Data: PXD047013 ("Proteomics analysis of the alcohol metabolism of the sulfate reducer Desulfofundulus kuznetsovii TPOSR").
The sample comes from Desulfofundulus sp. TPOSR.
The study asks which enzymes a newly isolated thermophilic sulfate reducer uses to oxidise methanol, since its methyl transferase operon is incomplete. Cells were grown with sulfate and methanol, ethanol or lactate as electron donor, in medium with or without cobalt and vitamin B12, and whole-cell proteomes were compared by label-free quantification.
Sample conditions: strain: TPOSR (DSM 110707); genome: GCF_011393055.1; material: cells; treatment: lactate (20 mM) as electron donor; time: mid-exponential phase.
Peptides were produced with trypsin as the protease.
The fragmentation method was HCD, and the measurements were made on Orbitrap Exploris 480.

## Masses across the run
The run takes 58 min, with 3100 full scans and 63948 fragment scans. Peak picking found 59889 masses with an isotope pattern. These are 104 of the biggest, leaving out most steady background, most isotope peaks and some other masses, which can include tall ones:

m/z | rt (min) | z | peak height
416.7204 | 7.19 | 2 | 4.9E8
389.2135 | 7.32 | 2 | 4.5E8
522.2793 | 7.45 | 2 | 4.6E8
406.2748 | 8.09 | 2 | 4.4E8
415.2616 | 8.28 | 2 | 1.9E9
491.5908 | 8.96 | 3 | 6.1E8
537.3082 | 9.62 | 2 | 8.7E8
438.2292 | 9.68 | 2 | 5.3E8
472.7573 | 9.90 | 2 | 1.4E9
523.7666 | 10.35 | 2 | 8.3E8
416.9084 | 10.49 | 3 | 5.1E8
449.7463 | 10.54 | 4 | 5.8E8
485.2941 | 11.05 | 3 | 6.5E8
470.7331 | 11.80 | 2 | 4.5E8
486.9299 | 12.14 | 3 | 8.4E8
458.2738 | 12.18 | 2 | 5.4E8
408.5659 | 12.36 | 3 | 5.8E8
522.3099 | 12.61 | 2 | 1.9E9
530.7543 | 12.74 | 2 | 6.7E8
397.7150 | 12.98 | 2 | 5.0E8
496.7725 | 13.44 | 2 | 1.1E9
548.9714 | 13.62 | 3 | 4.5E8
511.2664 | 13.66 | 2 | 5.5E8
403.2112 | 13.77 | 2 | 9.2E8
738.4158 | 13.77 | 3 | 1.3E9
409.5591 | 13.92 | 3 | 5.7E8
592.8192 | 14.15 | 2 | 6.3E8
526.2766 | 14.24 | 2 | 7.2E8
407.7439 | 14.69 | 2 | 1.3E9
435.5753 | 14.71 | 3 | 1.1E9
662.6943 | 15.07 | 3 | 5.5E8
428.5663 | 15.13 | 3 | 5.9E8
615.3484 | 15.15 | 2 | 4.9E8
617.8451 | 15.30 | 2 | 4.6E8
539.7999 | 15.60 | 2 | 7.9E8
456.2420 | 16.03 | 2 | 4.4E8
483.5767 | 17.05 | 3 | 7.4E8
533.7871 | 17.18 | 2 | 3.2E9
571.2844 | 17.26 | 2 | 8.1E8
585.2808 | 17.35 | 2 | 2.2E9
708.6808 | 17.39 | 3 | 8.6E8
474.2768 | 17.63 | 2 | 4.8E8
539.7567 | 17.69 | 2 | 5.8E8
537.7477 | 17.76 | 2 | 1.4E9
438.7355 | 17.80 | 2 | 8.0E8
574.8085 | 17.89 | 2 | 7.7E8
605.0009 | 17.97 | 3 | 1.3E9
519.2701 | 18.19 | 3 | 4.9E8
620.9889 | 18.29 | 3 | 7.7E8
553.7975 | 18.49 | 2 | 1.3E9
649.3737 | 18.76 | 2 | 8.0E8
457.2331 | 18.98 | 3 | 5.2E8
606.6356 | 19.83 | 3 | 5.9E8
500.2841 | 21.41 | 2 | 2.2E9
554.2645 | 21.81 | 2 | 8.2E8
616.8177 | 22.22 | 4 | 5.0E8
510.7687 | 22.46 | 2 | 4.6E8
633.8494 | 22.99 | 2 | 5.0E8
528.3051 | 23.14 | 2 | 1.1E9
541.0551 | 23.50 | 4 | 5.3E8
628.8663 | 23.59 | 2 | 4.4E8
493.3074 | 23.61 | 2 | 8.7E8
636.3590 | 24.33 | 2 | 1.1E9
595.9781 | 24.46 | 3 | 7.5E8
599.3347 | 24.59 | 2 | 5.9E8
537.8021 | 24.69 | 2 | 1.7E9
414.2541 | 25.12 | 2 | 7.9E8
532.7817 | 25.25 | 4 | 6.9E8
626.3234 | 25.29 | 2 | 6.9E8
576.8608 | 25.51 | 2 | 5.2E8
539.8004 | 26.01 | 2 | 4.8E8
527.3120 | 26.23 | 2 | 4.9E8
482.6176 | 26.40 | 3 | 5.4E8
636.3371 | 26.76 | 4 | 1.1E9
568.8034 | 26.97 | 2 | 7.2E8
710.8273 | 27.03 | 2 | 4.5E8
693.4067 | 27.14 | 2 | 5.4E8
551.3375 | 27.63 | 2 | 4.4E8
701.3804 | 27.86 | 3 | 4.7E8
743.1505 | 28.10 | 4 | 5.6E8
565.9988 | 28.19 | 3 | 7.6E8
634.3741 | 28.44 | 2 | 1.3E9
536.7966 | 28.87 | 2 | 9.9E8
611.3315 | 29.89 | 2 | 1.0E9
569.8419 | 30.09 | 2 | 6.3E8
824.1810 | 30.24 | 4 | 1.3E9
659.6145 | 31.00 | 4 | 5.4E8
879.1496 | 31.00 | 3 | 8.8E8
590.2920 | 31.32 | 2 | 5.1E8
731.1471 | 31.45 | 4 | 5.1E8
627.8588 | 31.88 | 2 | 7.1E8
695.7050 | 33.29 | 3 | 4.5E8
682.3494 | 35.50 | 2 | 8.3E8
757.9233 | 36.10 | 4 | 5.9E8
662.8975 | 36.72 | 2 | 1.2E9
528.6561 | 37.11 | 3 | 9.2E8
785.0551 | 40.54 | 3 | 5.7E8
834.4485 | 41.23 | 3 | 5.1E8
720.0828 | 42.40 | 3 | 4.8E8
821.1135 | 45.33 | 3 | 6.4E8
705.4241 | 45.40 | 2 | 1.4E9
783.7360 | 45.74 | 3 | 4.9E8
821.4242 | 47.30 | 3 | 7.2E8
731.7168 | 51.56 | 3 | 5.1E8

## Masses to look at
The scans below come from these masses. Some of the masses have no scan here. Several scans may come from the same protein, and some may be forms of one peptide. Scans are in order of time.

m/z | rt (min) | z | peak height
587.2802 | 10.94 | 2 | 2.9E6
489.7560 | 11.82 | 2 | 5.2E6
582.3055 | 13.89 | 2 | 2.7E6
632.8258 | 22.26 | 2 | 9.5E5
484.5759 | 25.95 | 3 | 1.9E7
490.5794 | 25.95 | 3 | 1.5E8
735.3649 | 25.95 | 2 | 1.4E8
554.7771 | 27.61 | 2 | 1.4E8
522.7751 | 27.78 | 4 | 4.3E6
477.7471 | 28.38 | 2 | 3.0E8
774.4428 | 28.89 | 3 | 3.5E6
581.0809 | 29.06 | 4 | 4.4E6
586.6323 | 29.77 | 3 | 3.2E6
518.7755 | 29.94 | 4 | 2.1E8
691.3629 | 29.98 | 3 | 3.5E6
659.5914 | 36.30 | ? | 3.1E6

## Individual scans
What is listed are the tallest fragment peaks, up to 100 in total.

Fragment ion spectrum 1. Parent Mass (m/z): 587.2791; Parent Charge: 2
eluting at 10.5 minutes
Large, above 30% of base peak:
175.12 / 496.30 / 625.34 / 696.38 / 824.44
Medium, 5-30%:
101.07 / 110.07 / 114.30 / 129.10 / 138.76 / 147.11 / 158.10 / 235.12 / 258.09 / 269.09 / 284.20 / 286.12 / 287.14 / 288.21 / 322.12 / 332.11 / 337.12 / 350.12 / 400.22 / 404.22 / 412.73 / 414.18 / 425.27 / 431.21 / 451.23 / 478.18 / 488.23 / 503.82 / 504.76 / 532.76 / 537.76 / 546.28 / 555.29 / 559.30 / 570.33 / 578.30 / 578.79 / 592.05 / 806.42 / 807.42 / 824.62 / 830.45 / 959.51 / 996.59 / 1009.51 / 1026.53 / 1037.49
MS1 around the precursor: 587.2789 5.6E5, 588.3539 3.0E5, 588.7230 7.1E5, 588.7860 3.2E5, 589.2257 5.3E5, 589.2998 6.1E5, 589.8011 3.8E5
Ions assigned: {"y(1) +R": 175.12, "y(2) +I": 288.21, "y(3) +H": 425.27, "y(4) +A": 496.30, "y(5) +E": 625.34, "y(6) +A": 696.38, "y(7) +Q": 824.44, "y(7) 2+": 412.73, "y(8) +W(ox)": 1026.53, "b(2) +M(ox)W(ox)": 350.12, "b(3) +Q": 478.18, "y(1)-NH3": 158.10, "y(7)-NH3": 807.42, "y(7)-NH3 2+": 404.22, "y(8)-H2O 2+": 504.76, "b(2)-CH4SO": 286.12, "b(2)-H2O": 332.11, "a(2)": 322.12, "parent-CH4SO 2+": 555.29, "imm(Q)": 101.07, "imm(H)": 110.07}
Peptide matches: {"M(ox)W(ox)QAEAHIR": 0.90}

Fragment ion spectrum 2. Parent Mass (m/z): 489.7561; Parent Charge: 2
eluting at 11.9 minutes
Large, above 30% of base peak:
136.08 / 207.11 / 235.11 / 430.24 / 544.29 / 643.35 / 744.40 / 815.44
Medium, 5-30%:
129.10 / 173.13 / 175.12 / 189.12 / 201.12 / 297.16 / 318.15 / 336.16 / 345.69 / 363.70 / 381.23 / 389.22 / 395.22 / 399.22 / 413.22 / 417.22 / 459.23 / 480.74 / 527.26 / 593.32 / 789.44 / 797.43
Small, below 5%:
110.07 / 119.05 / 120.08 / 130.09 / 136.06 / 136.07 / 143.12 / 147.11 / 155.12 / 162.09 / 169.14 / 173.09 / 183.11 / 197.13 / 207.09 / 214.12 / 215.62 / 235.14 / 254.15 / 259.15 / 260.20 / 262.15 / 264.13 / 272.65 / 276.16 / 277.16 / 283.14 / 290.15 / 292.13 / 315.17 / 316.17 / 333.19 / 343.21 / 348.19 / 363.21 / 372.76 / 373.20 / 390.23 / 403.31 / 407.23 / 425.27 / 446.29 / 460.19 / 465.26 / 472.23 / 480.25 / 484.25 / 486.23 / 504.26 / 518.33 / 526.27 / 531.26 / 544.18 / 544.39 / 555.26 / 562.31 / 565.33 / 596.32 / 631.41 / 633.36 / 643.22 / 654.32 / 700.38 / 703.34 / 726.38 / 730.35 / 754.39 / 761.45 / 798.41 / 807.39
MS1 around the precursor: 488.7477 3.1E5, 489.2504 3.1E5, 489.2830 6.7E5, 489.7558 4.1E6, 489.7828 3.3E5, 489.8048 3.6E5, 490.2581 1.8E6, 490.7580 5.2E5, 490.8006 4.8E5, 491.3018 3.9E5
Ions assigned: {"y(1) +R": 175.12, "y(3) +AS": 333.19, "y(4) +P": 430.24, "y(4) 2+": 215.62, "y(5) +N": 544.29, "y(5) 2+": 272.65, "y(6) +V": 643.35, "y(7) +T": 744.40, "y(8) +A": 815.44, "b(2) +YA": 235.11, "b(3) +T": 336.16, "y(3)-NH3": 316.17, "y(4)-NH3": 413.22, "y(5)-H2O": 526.27, "y(5)-NH3": 527.26, "y(5)-NH3 2+": 264.13, "y(7)-H2O": 726.38, "y(7)-H2O 2+": 363.70, "y(8)-H2O": 797.43, "y(8)-NH3": 798.41, "y(8)-H2O 2+": 399.22, "b(3)-H2O": 318.15, "b(4)-H2O": 417.22, "b(5)-H2O": 531.26, "a(2)": 207.11, "parent-H2O 2+": 480.74, "int. AT": 173.09, "int. TV-CO": 173.13, "int. TV-H2O": 183.11, "int. TV": 201.12, "int. VN": 214.12, "int. NPA": 283.14, "int. TVN": 315.17, "imm(Y)": 136.08}
Peptide matches: {"YATVNPASR": 0.99}

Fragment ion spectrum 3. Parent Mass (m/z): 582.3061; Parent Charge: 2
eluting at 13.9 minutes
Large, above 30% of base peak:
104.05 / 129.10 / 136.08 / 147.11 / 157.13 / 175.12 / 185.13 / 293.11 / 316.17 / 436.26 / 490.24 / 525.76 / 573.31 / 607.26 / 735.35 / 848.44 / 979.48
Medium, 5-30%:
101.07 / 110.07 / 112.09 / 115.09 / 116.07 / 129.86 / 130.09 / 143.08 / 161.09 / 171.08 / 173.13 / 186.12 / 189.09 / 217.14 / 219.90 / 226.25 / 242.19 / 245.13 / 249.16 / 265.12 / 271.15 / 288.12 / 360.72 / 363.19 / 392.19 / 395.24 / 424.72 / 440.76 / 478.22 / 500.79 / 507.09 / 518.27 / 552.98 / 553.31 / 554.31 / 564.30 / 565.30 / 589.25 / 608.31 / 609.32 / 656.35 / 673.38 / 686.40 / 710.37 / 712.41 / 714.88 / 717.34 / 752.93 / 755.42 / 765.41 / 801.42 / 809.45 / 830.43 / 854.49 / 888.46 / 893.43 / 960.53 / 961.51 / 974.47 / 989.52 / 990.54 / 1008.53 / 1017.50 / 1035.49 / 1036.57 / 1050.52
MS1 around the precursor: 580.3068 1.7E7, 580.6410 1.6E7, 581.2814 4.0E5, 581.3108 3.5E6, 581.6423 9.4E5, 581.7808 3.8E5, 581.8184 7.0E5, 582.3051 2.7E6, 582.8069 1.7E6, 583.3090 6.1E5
Ions assigned: {"y(1) +K": 147.11, "y(3) +SE": 363.19, "y(4) +D": 478.22, "y(5) +E": 607.26, "y(6) +K": 735.35, "y(7) +L": 848.44, "y(7) 2+": 424.72, "y(8) +M": 979.48, "y(8) 2+": 490.24, "y(9) +A": 1050.52, "y(9) 2+": 525.76, "b(2) +LA": 185.13, "b(3) +M": 316.17, "b(6) +LKE": 686.40, "b(7) +D": 801.42, "b(8) +S": 888.46, "b(9) +E": 1017.50, "y(1)-H2O": 129.10, "y(1)-NH3": 130.09, "y(5)-H2O": 589.25, "y(6)-H2O": 717.34, "y(7)-H2O": 830.43, "a(2)": 157.13, "parent-H2O 2+": 573.31, "int. ML-CO": 217.14, "int. LK": 242.19, "int. ML": 245.13, "imm(M)": 104.05}
Peptide matches: {"LAMLKEDSEK": 0.99}

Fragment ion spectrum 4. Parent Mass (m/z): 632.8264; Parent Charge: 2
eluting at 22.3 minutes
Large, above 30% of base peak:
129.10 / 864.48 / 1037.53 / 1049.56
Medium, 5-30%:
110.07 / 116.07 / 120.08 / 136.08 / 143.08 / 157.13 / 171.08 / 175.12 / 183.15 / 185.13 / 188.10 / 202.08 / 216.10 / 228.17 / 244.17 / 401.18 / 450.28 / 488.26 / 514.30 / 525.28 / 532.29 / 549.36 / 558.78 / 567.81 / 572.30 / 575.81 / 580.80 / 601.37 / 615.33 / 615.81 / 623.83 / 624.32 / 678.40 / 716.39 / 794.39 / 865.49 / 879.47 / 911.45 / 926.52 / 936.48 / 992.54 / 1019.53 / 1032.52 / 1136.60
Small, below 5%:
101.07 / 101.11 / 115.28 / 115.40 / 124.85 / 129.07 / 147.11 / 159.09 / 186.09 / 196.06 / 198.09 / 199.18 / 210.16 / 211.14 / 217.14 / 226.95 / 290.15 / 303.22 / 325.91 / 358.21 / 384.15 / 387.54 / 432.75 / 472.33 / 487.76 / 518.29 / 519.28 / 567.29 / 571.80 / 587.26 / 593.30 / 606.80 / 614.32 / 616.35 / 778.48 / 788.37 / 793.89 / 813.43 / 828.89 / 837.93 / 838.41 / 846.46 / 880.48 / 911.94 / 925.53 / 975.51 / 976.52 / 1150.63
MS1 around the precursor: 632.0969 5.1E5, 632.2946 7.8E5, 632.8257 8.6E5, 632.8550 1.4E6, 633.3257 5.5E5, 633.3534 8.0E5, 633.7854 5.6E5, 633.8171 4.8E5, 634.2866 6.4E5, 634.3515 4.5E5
Ions assigned: {"y(1) +R": 175.12, "y(2) +K": 303.22, "y(3) +F": 450.28, "y(4) +V": 549.36, "y(5) +E": 678.40, "y(6) +W": 864.48, "y(6) 2+": 432.75, "y(7) +Q": 992.54, "y(8) +G": 1049.56, "y(8) 2+": 525.28, "y(9) 2+ +T": 575.81, "b(2) +NT": 216.10, "b(4) +GQ": 401.18, "b(5) +W": 587.26, "y(6)-H2O": 846.46, "y(7)-NH3": 975.51, "y(7)-H2O 2+": 487.76, "y(7)-NH3 2+": 488.26, "y(8)-NH3": 1032.52, "y(9)-NH3 2+": 567.29, "b(2)-H2O": 198.09, "b(4)-NH3": 384.15, "a(2)": 188.10, "parent-H2O 2+": 623.83, "parent-NH3 2+": 624.32, "imm(Q)": 101.07, "imm(K)": 101.11, "imm(F)": 120.08, "imm(W)": 159.09, "y(7)-NH3 isotope": 976.52}
Peptide matches: {"NTGQWEVFKR": 0.99}

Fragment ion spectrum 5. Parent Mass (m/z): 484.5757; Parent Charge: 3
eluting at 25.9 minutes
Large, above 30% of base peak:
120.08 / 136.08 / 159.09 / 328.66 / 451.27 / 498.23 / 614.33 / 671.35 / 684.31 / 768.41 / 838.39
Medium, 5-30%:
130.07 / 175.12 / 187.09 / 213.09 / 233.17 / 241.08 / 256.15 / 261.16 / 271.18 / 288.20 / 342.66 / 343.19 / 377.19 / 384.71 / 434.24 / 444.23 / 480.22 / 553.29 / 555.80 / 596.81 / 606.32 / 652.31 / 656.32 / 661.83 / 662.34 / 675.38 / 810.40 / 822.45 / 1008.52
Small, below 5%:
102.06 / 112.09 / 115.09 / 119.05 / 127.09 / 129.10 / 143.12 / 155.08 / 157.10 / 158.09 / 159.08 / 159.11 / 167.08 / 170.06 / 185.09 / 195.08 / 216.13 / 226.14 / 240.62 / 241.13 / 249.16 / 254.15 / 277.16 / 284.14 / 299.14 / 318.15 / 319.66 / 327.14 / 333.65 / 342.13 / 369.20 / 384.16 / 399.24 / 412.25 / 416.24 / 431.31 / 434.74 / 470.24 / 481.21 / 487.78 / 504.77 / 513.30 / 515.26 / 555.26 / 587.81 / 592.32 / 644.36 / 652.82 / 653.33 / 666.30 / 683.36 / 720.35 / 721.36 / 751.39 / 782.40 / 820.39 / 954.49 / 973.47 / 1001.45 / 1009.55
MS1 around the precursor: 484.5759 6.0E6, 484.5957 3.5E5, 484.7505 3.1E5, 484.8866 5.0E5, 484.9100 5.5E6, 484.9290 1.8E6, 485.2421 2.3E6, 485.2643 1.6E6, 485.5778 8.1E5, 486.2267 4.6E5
Ions assigned: {"y(1) +R": 175.12, "y(2) +I": 288.20, "y(3) +Y": 451.27, "y(3) 2+": 226.14, "y(4) +Y": 614.33, "y(5) +G": 671.35, "y(6) +P": 768.41, "y(6) 2+": 384.71, "y(7) +W": 954.49, "y(8) 2+ +R": 555.80, "y(9) 2+ +T": 606.32, "b(2) +EE(-h2o)": 241.08, "b(3) +T": 342.13, "b(4) +R": 498.23, "b(5) +W": 684.31, "b(5) 2+": 342.66, "b(7) +PG": 838.39, "b(8) +Y": 1001.45, "y(1)-NH3": 158.09, "y(2)-NH3": 271.18, "y(3)-NH3": 434.24, "y(6)-NH3": 751.39, "y(10)-NH3 2+": 653.33, "b(4)-H2O": 480.22, "b(4)-H2O 2+": 240.62, "b(5)-H2O": 666.30, "b(5)-H2O 2+": 333.65, "a(1)": 102.06, "a(2)": 213.09, "a(4)": 470.24, "a(5)": 656.32, "a(7)": 810.40, "int. PG-CO": 127.09, "int. PG": 155.08, "int. YI-CO": 249.16, "int. WP-CO": 256.15, "int. YI": 277.16, "int. WP": 284.14, "int. YY-CO": 299.14, "int. PGY": 318.15, "int. YY": 327.14, "int. RW": 343.19, "int. GYY": 384.16, "int. TRW": 444.23, "imm(R-NH3)": 112.09, "imm(Y)": 136.08, "imm(W)": 159.09}
Peptide matches: {"EE(-h2o)TRWPGYYIR": 0.60, "E(-h2o)ETRWPGYYIR": 0.25, "something unlisted": 0.15}
Too few site-determining ions to place the modification firmly.

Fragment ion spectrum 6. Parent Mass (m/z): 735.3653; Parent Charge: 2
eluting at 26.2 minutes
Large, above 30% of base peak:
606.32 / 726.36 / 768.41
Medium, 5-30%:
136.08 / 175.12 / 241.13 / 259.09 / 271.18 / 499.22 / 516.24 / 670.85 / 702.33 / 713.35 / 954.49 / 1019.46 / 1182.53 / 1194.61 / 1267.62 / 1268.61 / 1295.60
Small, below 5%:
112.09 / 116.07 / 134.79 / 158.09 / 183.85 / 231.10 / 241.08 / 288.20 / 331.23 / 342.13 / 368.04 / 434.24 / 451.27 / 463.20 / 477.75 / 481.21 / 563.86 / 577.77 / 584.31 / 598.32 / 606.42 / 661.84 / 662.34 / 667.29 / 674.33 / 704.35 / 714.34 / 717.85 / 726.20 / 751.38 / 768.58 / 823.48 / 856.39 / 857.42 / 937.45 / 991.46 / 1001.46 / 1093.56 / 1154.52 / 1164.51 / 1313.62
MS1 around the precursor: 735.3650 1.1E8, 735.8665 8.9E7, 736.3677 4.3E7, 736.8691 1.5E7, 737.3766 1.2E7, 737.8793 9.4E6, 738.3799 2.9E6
Ions assigned: {"y(1) +R": 175.12, "y(2) +I": 288.20, "y(3) +Y": 451.27, "y(6) +PGY": 768.41, "y(7) +W": 954.49, "y(7) 2+": 477.75, "y(9) 2+ +TR": 606.32, "y(10) 2+ +E": 670.85, "b(2) +EE": 259.09, "b(4) +TR": 516.24, "b(5) +W": 702.33, "b(7) +PG": 856.39, "b(8) +Y": 1019.46, "b(9) +Y": 1182.53, "b(10) +I": 1295.60, "y(1)-NH3": 158.09, "y(2)-NH3": 271.18, "y(3)-NH3": 434.24, "y(6)-NH3": 751.38, "y(7)-NH3": 937.45, "y(8)-NH3": 1093.56, "y(9)-NH3": 1194.61, "y(10)-H2O 2+": 661.84, "b(2)-H2O": 241.08, "b(3)-H2O": 342.13, "b(4)-NH3": 499.22, "b(8)-H2O": 1001.46, "b(9)-H2O": 1164.51, "a(2)": 231.10, "a(5)": 674.33, "a(10)": 1267.62, "parent-H2O 2+": 726.36, "int. PGYY": 481.21, "imm(R-NH3)": 112.09, "imm(Y)": 136.08, "y(10)-H2O 2+ isotope": 662.34}
Peptide matches: {"EETRWPGYYIR": 0.99}

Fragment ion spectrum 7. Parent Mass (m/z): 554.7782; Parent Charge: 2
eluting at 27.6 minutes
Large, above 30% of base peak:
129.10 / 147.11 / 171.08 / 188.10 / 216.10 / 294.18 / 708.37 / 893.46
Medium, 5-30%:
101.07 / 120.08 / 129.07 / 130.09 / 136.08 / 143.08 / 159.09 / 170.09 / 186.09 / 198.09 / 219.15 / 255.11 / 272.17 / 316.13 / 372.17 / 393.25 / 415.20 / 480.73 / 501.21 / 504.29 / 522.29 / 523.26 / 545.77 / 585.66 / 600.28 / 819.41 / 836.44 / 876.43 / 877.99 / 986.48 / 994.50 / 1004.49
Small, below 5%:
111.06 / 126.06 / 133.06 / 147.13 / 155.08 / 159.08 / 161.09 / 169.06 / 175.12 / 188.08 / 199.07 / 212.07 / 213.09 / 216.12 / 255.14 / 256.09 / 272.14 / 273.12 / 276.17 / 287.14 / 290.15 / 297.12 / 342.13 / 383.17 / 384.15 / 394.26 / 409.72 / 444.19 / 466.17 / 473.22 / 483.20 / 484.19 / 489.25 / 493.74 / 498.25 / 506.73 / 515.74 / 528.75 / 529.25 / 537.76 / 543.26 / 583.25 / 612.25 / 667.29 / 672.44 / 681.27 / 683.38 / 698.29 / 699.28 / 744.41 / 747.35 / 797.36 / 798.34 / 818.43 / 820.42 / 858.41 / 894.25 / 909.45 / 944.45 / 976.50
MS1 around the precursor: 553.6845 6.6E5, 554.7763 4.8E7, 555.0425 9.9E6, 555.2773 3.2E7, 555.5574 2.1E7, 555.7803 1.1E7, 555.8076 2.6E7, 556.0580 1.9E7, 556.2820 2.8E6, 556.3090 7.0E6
Against scan 4, the neutral mass is about 156.10 Da lighter. Recurring here: scan 4's b(2). Shifted by that mass: that scan's y(2) to 147.11 (y(1) here), y(3) to 294.18 (y(2) here), y(4) to 393.25 (y(3) here), y(5) to 522.29 (y(4) here), y(6) to 708.37 (y(5) here).
Ions assigned: {"y(1) +K": 147.11, "y(2) +F": 294.18, "y(3) +V": 393.25, "y(4) +E": 522.29, "y(5) +W": 708.37, "y(6) +Q": 836.44, "y(7) +G": 893.46, "y(8) +T": 994.50, "b(2) +NT": 216.10, "b(3) +G": 273.12, "y(1)-H2O": 129.10, "y(1)-NH3": 130.09, "y(2)-H2O": 276.17, "y(4)-H2O": 504.29, "y(6)-H2O": 818.43, "y(6)-NH3": 819.41, "y(6)-H2O 2+": 409.72, "y(7)-NH3": 876.43, "y(8)-H2O": 976.50, "y(8)-NH3 2+": 489.25, "b(2)-H2O": 198.09, "b(2)-NH3": 199.07, "b(3)-H2O": 255.11, "b(3)-NH3": 256.09, "b(4)-H2O": 383.17, "b(4)-NH3": 384.15, "b(6)-H2O": 698.29, "b(6)-NH3": 699.28, "b(7)-H2O": 797.36, "b(7)-NH3": 798.34, "a(2)": 188.10, "parent-H2O 2+": 545.77, "int. TG": 159.08, "int. GQ": 186.09, "int. TGQ": 287.14, "int. WE": 316.13, "int. GQW": 372.17, "int. WEV": 415.20, "int. QWE": 444.19, "int. TGQW": 473.22, "int. GQWE": 501.21, "int. QWEV": 543.26, "imm(Q)": 101.07, "imm(F)": 120.08, "imm(W)": 159.09}
Peptide matches: {"NTGQWEVFK": 0.99}

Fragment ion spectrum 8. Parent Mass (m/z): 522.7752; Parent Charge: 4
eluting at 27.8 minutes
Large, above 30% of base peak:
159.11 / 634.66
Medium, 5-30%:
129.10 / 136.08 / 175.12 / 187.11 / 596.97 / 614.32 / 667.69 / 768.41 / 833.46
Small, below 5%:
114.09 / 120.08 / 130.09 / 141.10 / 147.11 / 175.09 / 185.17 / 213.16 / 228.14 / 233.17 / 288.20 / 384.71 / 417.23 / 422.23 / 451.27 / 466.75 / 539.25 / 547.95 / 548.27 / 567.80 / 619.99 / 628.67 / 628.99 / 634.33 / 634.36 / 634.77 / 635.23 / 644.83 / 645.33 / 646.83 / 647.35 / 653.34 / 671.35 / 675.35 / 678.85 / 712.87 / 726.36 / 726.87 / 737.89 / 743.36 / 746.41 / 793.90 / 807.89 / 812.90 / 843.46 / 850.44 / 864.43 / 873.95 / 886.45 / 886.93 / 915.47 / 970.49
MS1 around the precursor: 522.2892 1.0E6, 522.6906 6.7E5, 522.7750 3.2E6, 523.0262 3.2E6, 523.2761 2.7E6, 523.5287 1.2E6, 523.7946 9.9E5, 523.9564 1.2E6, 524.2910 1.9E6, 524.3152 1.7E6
Relative to scan 6, this peptide measures about 618.36 Da heavier. Recurring here: that scan's y(1), y(2), y(3) and y(6).
Ions assigned: {"y(1) +R": 175.12, "y(2) +I": 288.20, "y(3) +Y": 451.27, "y(5) +GY": 671.35, "y(6) +P": 768.41, "y(6) 2+": 384.71, "y(10) 2+": 678.85, "y(11) 2+ +E": 743.36, "y(12) 3+ +R": 547.95, "y(13) 3+ +F": 596.97, "y(14) 3+ +L": 634.66, "y(15) 3+ +V": 667.69, "b(2) +SV": 187.11, "b(12) 2+": 737.89, "y(12)-NH3 2+": 812.90, "a(2)": 159.11, "int. VL-CO": 185.17, "int. VL": 213.16, "imm(F)": 120.08, "imm(Y)": 136.08}
Peptide matches: {"SVLFREETRW(ox)PGYYIR": 0.70, "something unlisted": 0.30}

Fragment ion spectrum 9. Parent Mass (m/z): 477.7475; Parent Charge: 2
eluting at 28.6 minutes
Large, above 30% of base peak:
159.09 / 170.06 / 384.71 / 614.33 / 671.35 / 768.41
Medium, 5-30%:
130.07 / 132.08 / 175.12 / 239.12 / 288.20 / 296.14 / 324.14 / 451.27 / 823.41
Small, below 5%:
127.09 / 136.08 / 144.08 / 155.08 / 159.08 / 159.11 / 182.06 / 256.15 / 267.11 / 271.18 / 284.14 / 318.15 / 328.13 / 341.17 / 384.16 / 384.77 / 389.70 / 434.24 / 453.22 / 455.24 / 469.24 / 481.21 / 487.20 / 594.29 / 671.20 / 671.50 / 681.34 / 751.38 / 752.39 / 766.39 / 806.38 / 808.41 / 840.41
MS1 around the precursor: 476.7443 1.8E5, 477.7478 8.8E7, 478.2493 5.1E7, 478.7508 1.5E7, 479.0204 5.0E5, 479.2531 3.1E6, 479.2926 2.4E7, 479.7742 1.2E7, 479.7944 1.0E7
Against scan 6, the neutral mass is about 515.24 Da lighter. The peaks in common include scan 6's y(1), y(2), y(3) and y(6).
Ions assigned: {"y(1) +R": 175.12, "y(2) +I": 288.20, "y(3) +Y": 451.27, "y(4) +Y": 614.33, "y(5) +G": 671.35, "y(6) +P": 768.41, "y(6) 2+": 384.71, "b(2) +WP": 284.14, "y(2)-NH3": 271.18, "y(3)-NH3": 434.24, "y(6)-NH3": 751.38, "a(2)": 256.15, "parent-NH3 2+": 469.24, "int. PG-CO": 127.09, "int. PG": 155.08, "int. PGY": 318.15, "int. GYY": 384.16, "int. PGYY": 481.21, "int. PGYYI": 594.29, "imm(Y)": 136.08, "imm(W)": 159.09}
Peptide matches: {"WPGYYIR": 0.99}

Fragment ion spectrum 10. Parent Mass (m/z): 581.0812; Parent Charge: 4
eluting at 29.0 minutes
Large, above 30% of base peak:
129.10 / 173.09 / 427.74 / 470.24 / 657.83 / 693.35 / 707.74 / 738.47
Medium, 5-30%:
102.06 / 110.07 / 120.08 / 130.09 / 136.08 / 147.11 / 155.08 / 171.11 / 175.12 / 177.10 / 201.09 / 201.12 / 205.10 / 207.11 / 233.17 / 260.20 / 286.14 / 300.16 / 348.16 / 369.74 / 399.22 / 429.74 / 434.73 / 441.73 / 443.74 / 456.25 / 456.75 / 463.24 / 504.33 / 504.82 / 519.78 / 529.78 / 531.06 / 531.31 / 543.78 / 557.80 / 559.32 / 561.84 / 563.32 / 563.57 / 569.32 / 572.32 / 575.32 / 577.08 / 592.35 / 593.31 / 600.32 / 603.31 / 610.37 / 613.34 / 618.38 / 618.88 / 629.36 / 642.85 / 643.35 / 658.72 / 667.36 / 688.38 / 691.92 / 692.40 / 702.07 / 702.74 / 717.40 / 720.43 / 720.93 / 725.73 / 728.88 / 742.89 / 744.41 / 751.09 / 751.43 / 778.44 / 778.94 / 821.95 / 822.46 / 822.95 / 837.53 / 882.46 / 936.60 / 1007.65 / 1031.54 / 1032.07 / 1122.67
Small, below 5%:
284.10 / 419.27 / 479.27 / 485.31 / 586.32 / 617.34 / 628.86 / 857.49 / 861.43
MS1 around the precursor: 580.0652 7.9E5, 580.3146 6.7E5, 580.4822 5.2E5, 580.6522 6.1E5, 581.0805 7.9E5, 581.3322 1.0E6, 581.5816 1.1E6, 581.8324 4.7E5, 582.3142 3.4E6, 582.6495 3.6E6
Ions assigned: {"y(1) +K": 147.11, "y(2) +L": 260.20, "y(4) +PQ": 485.31, "y(6) +PR": 738.47, "y(6) 2+": 369.74, "y(7) +V": 837.53, "y(7) 2+": 419.27, "y(8) +V": 936.60, "y(9) +A": 1007.65, "y(9) 2+": 504.33, "y(10) +D": 1122.67, "y(10) 2+": 561.84, "y(11) 2+ +I": 618.38, "y(12) 2+ +F": 691.92, "y(13) 2+ +G": 720.43, "y(17) 3+": 658.72, "y(18) 3+ +F": 707.74, "y(18) 4+": 531.06, "y(19) 4+ +E": 563.32, "b(2) +AE": 201.09, "b(3) +F": 348.16, "b(5) +LR": 617.34, "b(7) +QH": 882.46, "b(7) 2+": 441.73, "b(8) 2+ +G": 470.24, "b(9) 2+ +F": 543.78, "b(10) 2+ +I": 600.32, "b(11) 2+ +D": 657.83, "b(12) 2+ +A": 693.35, "b(13) 2+ +V": 742.89, "b(18) 2+": 1031.54, "b(19) 3+ +L": 725.73, "y(1)-H2O": 129.10, "y(1)-NH3": 130.09, "a(2)": 173.09, "int. AV": 171.11, "int. GF-CO": 177.10, "int. GF": 205.10, "int. DAV": 286.14, "int. IDA": 300.16, "int. PRPQ": 479.27, "imm(E)": 102.06, "imm(H)": 110.07, "imm(F)": 120.08, "y(18) 4+ isotope": 531.31, "y(19) 4+ isotope": 563.57, "y(11) 2+ isotope": 618.88}
Peptide matches: {"AEFLRQHGFIDAVVPRPQLK": 0.99}

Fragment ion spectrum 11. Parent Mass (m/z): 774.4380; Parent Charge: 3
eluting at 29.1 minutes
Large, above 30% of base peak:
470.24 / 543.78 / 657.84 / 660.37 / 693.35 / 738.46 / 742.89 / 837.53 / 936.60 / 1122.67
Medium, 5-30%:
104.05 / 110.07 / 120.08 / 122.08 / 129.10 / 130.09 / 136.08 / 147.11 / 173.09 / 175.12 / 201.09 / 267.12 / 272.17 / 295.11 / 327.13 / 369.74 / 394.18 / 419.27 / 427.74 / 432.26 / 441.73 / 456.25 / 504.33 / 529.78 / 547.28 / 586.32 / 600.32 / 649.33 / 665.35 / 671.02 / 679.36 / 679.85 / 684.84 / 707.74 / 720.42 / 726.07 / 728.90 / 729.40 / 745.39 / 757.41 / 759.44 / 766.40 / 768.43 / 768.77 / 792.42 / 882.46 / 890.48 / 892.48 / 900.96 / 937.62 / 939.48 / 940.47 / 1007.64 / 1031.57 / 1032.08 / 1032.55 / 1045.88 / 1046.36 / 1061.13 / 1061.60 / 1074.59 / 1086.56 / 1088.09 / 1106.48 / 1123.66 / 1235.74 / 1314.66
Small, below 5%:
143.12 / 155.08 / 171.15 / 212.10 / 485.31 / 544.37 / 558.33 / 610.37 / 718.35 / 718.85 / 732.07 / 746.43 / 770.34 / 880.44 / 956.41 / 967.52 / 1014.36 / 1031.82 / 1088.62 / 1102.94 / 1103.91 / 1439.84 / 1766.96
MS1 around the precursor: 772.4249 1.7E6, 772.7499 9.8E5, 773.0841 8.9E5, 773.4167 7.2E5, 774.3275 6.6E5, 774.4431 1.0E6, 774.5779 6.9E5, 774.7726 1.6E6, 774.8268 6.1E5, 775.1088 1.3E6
Same neutral mass as scan 10, in a different charge state and at about the same time. The peaks in common include that scan's y(7), y(7) 2+, y(8), y(9), y(9) 2+, y(10), y(13) 2+ and y(18) 3+.
Ions assigned: {"y(1) +K": 147.11, "y(4) +PQL": 485.31, "y(6) +PR": 738.46, "y(6) 2+": 369.74, "y(7) +V": 837.53, "y(7) 2+": 419.27, "y(8) +V": 936.60, "y(9) +A": 1007.64, "y(9) 2+": 504.33, "y(10) +D": 1122.67, "y(11) +I": 1235.74, "y(13) +GF": 1439.84, "y(13) 2+": 720.42, "y(18) 3+": 707.74, "b(2) +AE": 201.09, "b(6)": 745.39, "b(7) +H": 882.46, "b(7) 2+": 441.73, "b(8) +G": 939.48, "b(8) 2+": 470.24, "b(9) +F": 1086.56, "b(9) 2+": 543.78, "b(10) 2+ +I": 600.32, "b(11) +D": 1314.66, "b(11) 2+": 657.84, "b(12) 2+ +A": 693.35, "b(13) 2+ +V": 742.89, "b(14) 2+ +V": 792.42, "b(17) 2+ +PRP": 967.52, "b(18) 2+ +Q": 1031.57, "b(19) 2+ +L": 1088.09, "y(1)-H2O": 129.10, "y(1)-NH3": 130.09, "b(11)-NH3 2+": 649.33, "b(12)-NH3 2+": 684.84, "a(2)": 173.09, "parent-H2O 3+": 768.43, "parent-NH3 3+": 768.77, "imm(H)": 110.07, "imm(F)": 120.08}
Peptide matches: {"AEFLRQHGFIDAVVPRPQLK": 0.99}

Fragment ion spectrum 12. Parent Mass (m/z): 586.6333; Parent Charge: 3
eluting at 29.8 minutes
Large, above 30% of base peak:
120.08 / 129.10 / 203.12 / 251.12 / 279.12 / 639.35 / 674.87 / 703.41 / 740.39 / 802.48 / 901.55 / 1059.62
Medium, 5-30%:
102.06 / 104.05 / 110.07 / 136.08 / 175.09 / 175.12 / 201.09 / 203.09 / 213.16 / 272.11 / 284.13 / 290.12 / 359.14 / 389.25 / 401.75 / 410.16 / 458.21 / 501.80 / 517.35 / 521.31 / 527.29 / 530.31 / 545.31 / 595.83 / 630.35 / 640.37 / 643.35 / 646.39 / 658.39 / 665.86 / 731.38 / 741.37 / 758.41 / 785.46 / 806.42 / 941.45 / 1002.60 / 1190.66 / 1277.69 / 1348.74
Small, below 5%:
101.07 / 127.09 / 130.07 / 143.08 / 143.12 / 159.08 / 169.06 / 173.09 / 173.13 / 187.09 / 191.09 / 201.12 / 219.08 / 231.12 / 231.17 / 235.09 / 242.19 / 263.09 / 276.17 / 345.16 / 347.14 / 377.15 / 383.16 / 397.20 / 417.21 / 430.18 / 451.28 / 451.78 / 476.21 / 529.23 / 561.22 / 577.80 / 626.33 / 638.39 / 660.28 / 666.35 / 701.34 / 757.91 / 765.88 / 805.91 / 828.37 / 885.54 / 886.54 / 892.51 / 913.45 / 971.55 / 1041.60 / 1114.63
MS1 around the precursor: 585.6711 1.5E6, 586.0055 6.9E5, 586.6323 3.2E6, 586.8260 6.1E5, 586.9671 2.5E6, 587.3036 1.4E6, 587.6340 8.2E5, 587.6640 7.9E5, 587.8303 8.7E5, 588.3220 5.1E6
Ions assigned: {"y(1) +R": 175.12, "y(2) +T": 276.17, "y(3) +I": 389.25, "y(4) +K": 517.35, "y(5) +E": 646.39, "y(6) +G": 703.41, "y(7) +V": 802.48, "y(7) 2+": 401.75, "y(8) +V": 901.55, "y(8) 2+": 451.28, "y(9) +T": 1002.60, "y(9) 2+": 501.80, "y(10) +G": 1059.62, "y(10) 2+": 530.31, "y(11) +M": 1190.66, "y(11) 2+": 595.83, "y(12) +S": 1277.69, "y(12) 2+": 639.35, "y(13) +A": 1348.74, "y(13) 2+": 674.87, "y(14) 2+ +M": 740.39, "y(15) 2+ +M": 805.91, "b(2) +FM": 279.12, "b(3) +M": 410.16, "y(7)-NH3": 785.46, "y(10)-H2O 2+": 521.31, "y(12)-H2O 2+": 630.35, "y(13)-H2O 2+": 665.86, "y(13)-NH3 2+": 666.35, "y(14)-H2O 2+": 731.38, "a(2)": 251.12, "int. AS": 159.08, "int. TV-CO": 173.13, "int. MA-CO": 175.09, "int. SM-CO": 191.09, "int. TV": 201.12, "int. MA": 203.09, "int. SM": 219.08, "int. MM-CO": 235.09, "int. KI": 242.19, "int. MM": 263.09, "int. MAS-H2O": 272.11, "int. MAS": 290.12, "int. ASMG": 347.14, "int. SMGT": 377.15, "imm(E)": 102.06, "imm(M)": 104.05, "imm(F)": 120.08, "y(8) 2+ isotope": 451.78}
Peptide matches: {"FMMASMGTVVGEKITR": 0.99}

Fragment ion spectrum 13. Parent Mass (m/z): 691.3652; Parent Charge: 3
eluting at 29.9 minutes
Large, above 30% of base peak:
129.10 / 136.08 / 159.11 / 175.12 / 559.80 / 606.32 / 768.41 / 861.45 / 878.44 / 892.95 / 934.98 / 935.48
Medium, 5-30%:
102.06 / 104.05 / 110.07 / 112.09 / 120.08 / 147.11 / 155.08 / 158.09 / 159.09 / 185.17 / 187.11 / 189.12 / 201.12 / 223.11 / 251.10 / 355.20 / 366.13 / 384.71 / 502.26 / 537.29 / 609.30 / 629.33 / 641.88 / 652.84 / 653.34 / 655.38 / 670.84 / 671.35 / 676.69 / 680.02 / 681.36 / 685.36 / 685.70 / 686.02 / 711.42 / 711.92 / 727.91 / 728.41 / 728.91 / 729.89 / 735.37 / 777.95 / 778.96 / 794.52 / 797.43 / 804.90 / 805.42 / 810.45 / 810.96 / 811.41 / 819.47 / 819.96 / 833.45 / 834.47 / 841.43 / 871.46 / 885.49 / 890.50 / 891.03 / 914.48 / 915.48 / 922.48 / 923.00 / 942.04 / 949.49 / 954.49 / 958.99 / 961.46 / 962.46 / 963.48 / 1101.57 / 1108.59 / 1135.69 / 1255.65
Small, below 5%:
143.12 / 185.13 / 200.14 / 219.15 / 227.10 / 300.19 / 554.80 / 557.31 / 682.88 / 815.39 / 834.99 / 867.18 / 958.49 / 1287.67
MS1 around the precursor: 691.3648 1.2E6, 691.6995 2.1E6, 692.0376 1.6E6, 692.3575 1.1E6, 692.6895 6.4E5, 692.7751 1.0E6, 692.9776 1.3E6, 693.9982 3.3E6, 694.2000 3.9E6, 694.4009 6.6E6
Compared with scan 6, the neutral mass is about 602.36 Da heavier. The peaks in common include that scan's y(1), y(6), y(7), y(9) 2+ and y(10) 2+. Shifted by that mass: scan 6's b(2) to 861.45 (b(7) here).
Ions assigned: {"y(1) +R": 175.12, "y(5)": 671.35, "y(6) +P": 768.41, "y(6) 2+": 384.71, "y(7) +W": 954.49, "y(9) 2+ +TR": 606.32, "y(10) 2+ +E": 670.84, "y(11) 2+ +E": 735.37, "y(14) 3+ +LFR": 629.33, "b(2) +SV": 187.11, "b(3) +L": 300.19, "b(7)": 861.45, "b(9) 2+ +TR": 559.80, "b(10) 2+ +W": 652.84, "b(12) 2+ +PG": 729.89, "b(13) 2+ +Y": 811.41, "b(14) 2+ +Y": 892.95, "b(15) 2+ +I": 949.49, "y(1)-NH3": 158.09, "y(12)-NH3 2+": 804.90, "y(13)-NH3 2+": 878.44, "y(14)-NH3 2+": 934.98, "b(9)-NH3": 1101.57, "a(2)": 159.11, "a(7)": 833.45, "parent-H2O 3+": 685.36, "int. PG": 155.08, "imm(E)": 102.06, "imm(R-NH3)": 112.09, "imm(F)": 120.08, "imm(Y)": 136.08, "imm(W)": 159.09, "b(10) 2+ isotope": 653.34, "y(14)-NH3 2+ isotope": 935.48}
Peptide matches: {"SVLFREETRWPGYYIR": 0.99}

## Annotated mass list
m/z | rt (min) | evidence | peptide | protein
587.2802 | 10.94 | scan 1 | M(ox)W(ox)QAEAHIR | Adenylylsulfate reductase subunit A (A0A1M6L506)
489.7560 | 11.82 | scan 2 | YATVNPASR | accD
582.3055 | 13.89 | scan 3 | LAMLKEDSEK | Adenylylsulfate reductase subunit A (A0A1M6L506)
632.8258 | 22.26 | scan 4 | NTGQWEVFKR | Adenylylsulfate reductase subunit A (A0A1M6L506)
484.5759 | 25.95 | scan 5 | EE(-h2o)TRWPGYYIR (site uncertain) | Adenylylsulfate reductase subunit A (A0A1M6L506)
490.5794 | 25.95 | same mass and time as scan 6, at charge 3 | EETRWPGYYIR | Adenylylsulfate reductase subunit A (A0A1M6L506)
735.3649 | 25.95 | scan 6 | EETRWPGYYIR | Adenylylsulfate reductase subunit A (A0A1M6L506)
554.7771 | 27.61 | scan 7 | NTGQWEVFK | Adenylylsulfate reductase subunit A (A0A1M6L506)
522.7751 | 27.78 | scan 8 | SVLFREETRW(ox)PGYYIR (uncertain) | Adenylylsulfate reductase subunit A (A0A1M6L506), if the peptide is right
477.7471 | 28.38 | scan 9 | WPGYYIR | Adenylylsulfate reductase subunit A (A0A1M6L506)
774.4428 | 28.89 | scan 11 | AEFLRQHGFIDAVVPRPQLK | accD
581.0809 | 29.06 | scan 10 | AEFLRQHGFIDAVVPRPQLK | accD
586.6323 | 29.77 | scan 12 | FMMASMGTVVGEKITR | accD
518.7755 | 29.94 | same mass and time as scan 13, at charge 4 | SVLFREETRWPGYYIR | Adenylylsulfate reductase subunit A (A0A1M6L506)
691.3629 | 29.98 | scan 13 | SVLFREETRWPGYYIR | Adenylylsulfate reductase subunit A (A0A1M6L506)
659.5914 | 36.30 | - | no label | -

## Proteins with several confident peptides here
- Scans 1, 3, 4, 5, 6, 7, 9 and 13: 7 peptides of Adenylylsulfate reductase subunit A (SAMN02745219_03058, A0A1M6L506, Desulfofundulus thermosubterraneus). These scans cover residues 537-546, 565-589 and 611-620 of its 627 residues. Scan 8 may belong here too.
- Scans 2, 10, 11 and 12: 3 peptides of Acetyl-coenzyme A carboxylase carboxyl transferase subunit beta (accD, A0A1M6K740, Desulfofundulus thermosubterraneus). These scans cover residues 12-20, 129-144 and 248-267 of its 280 residues.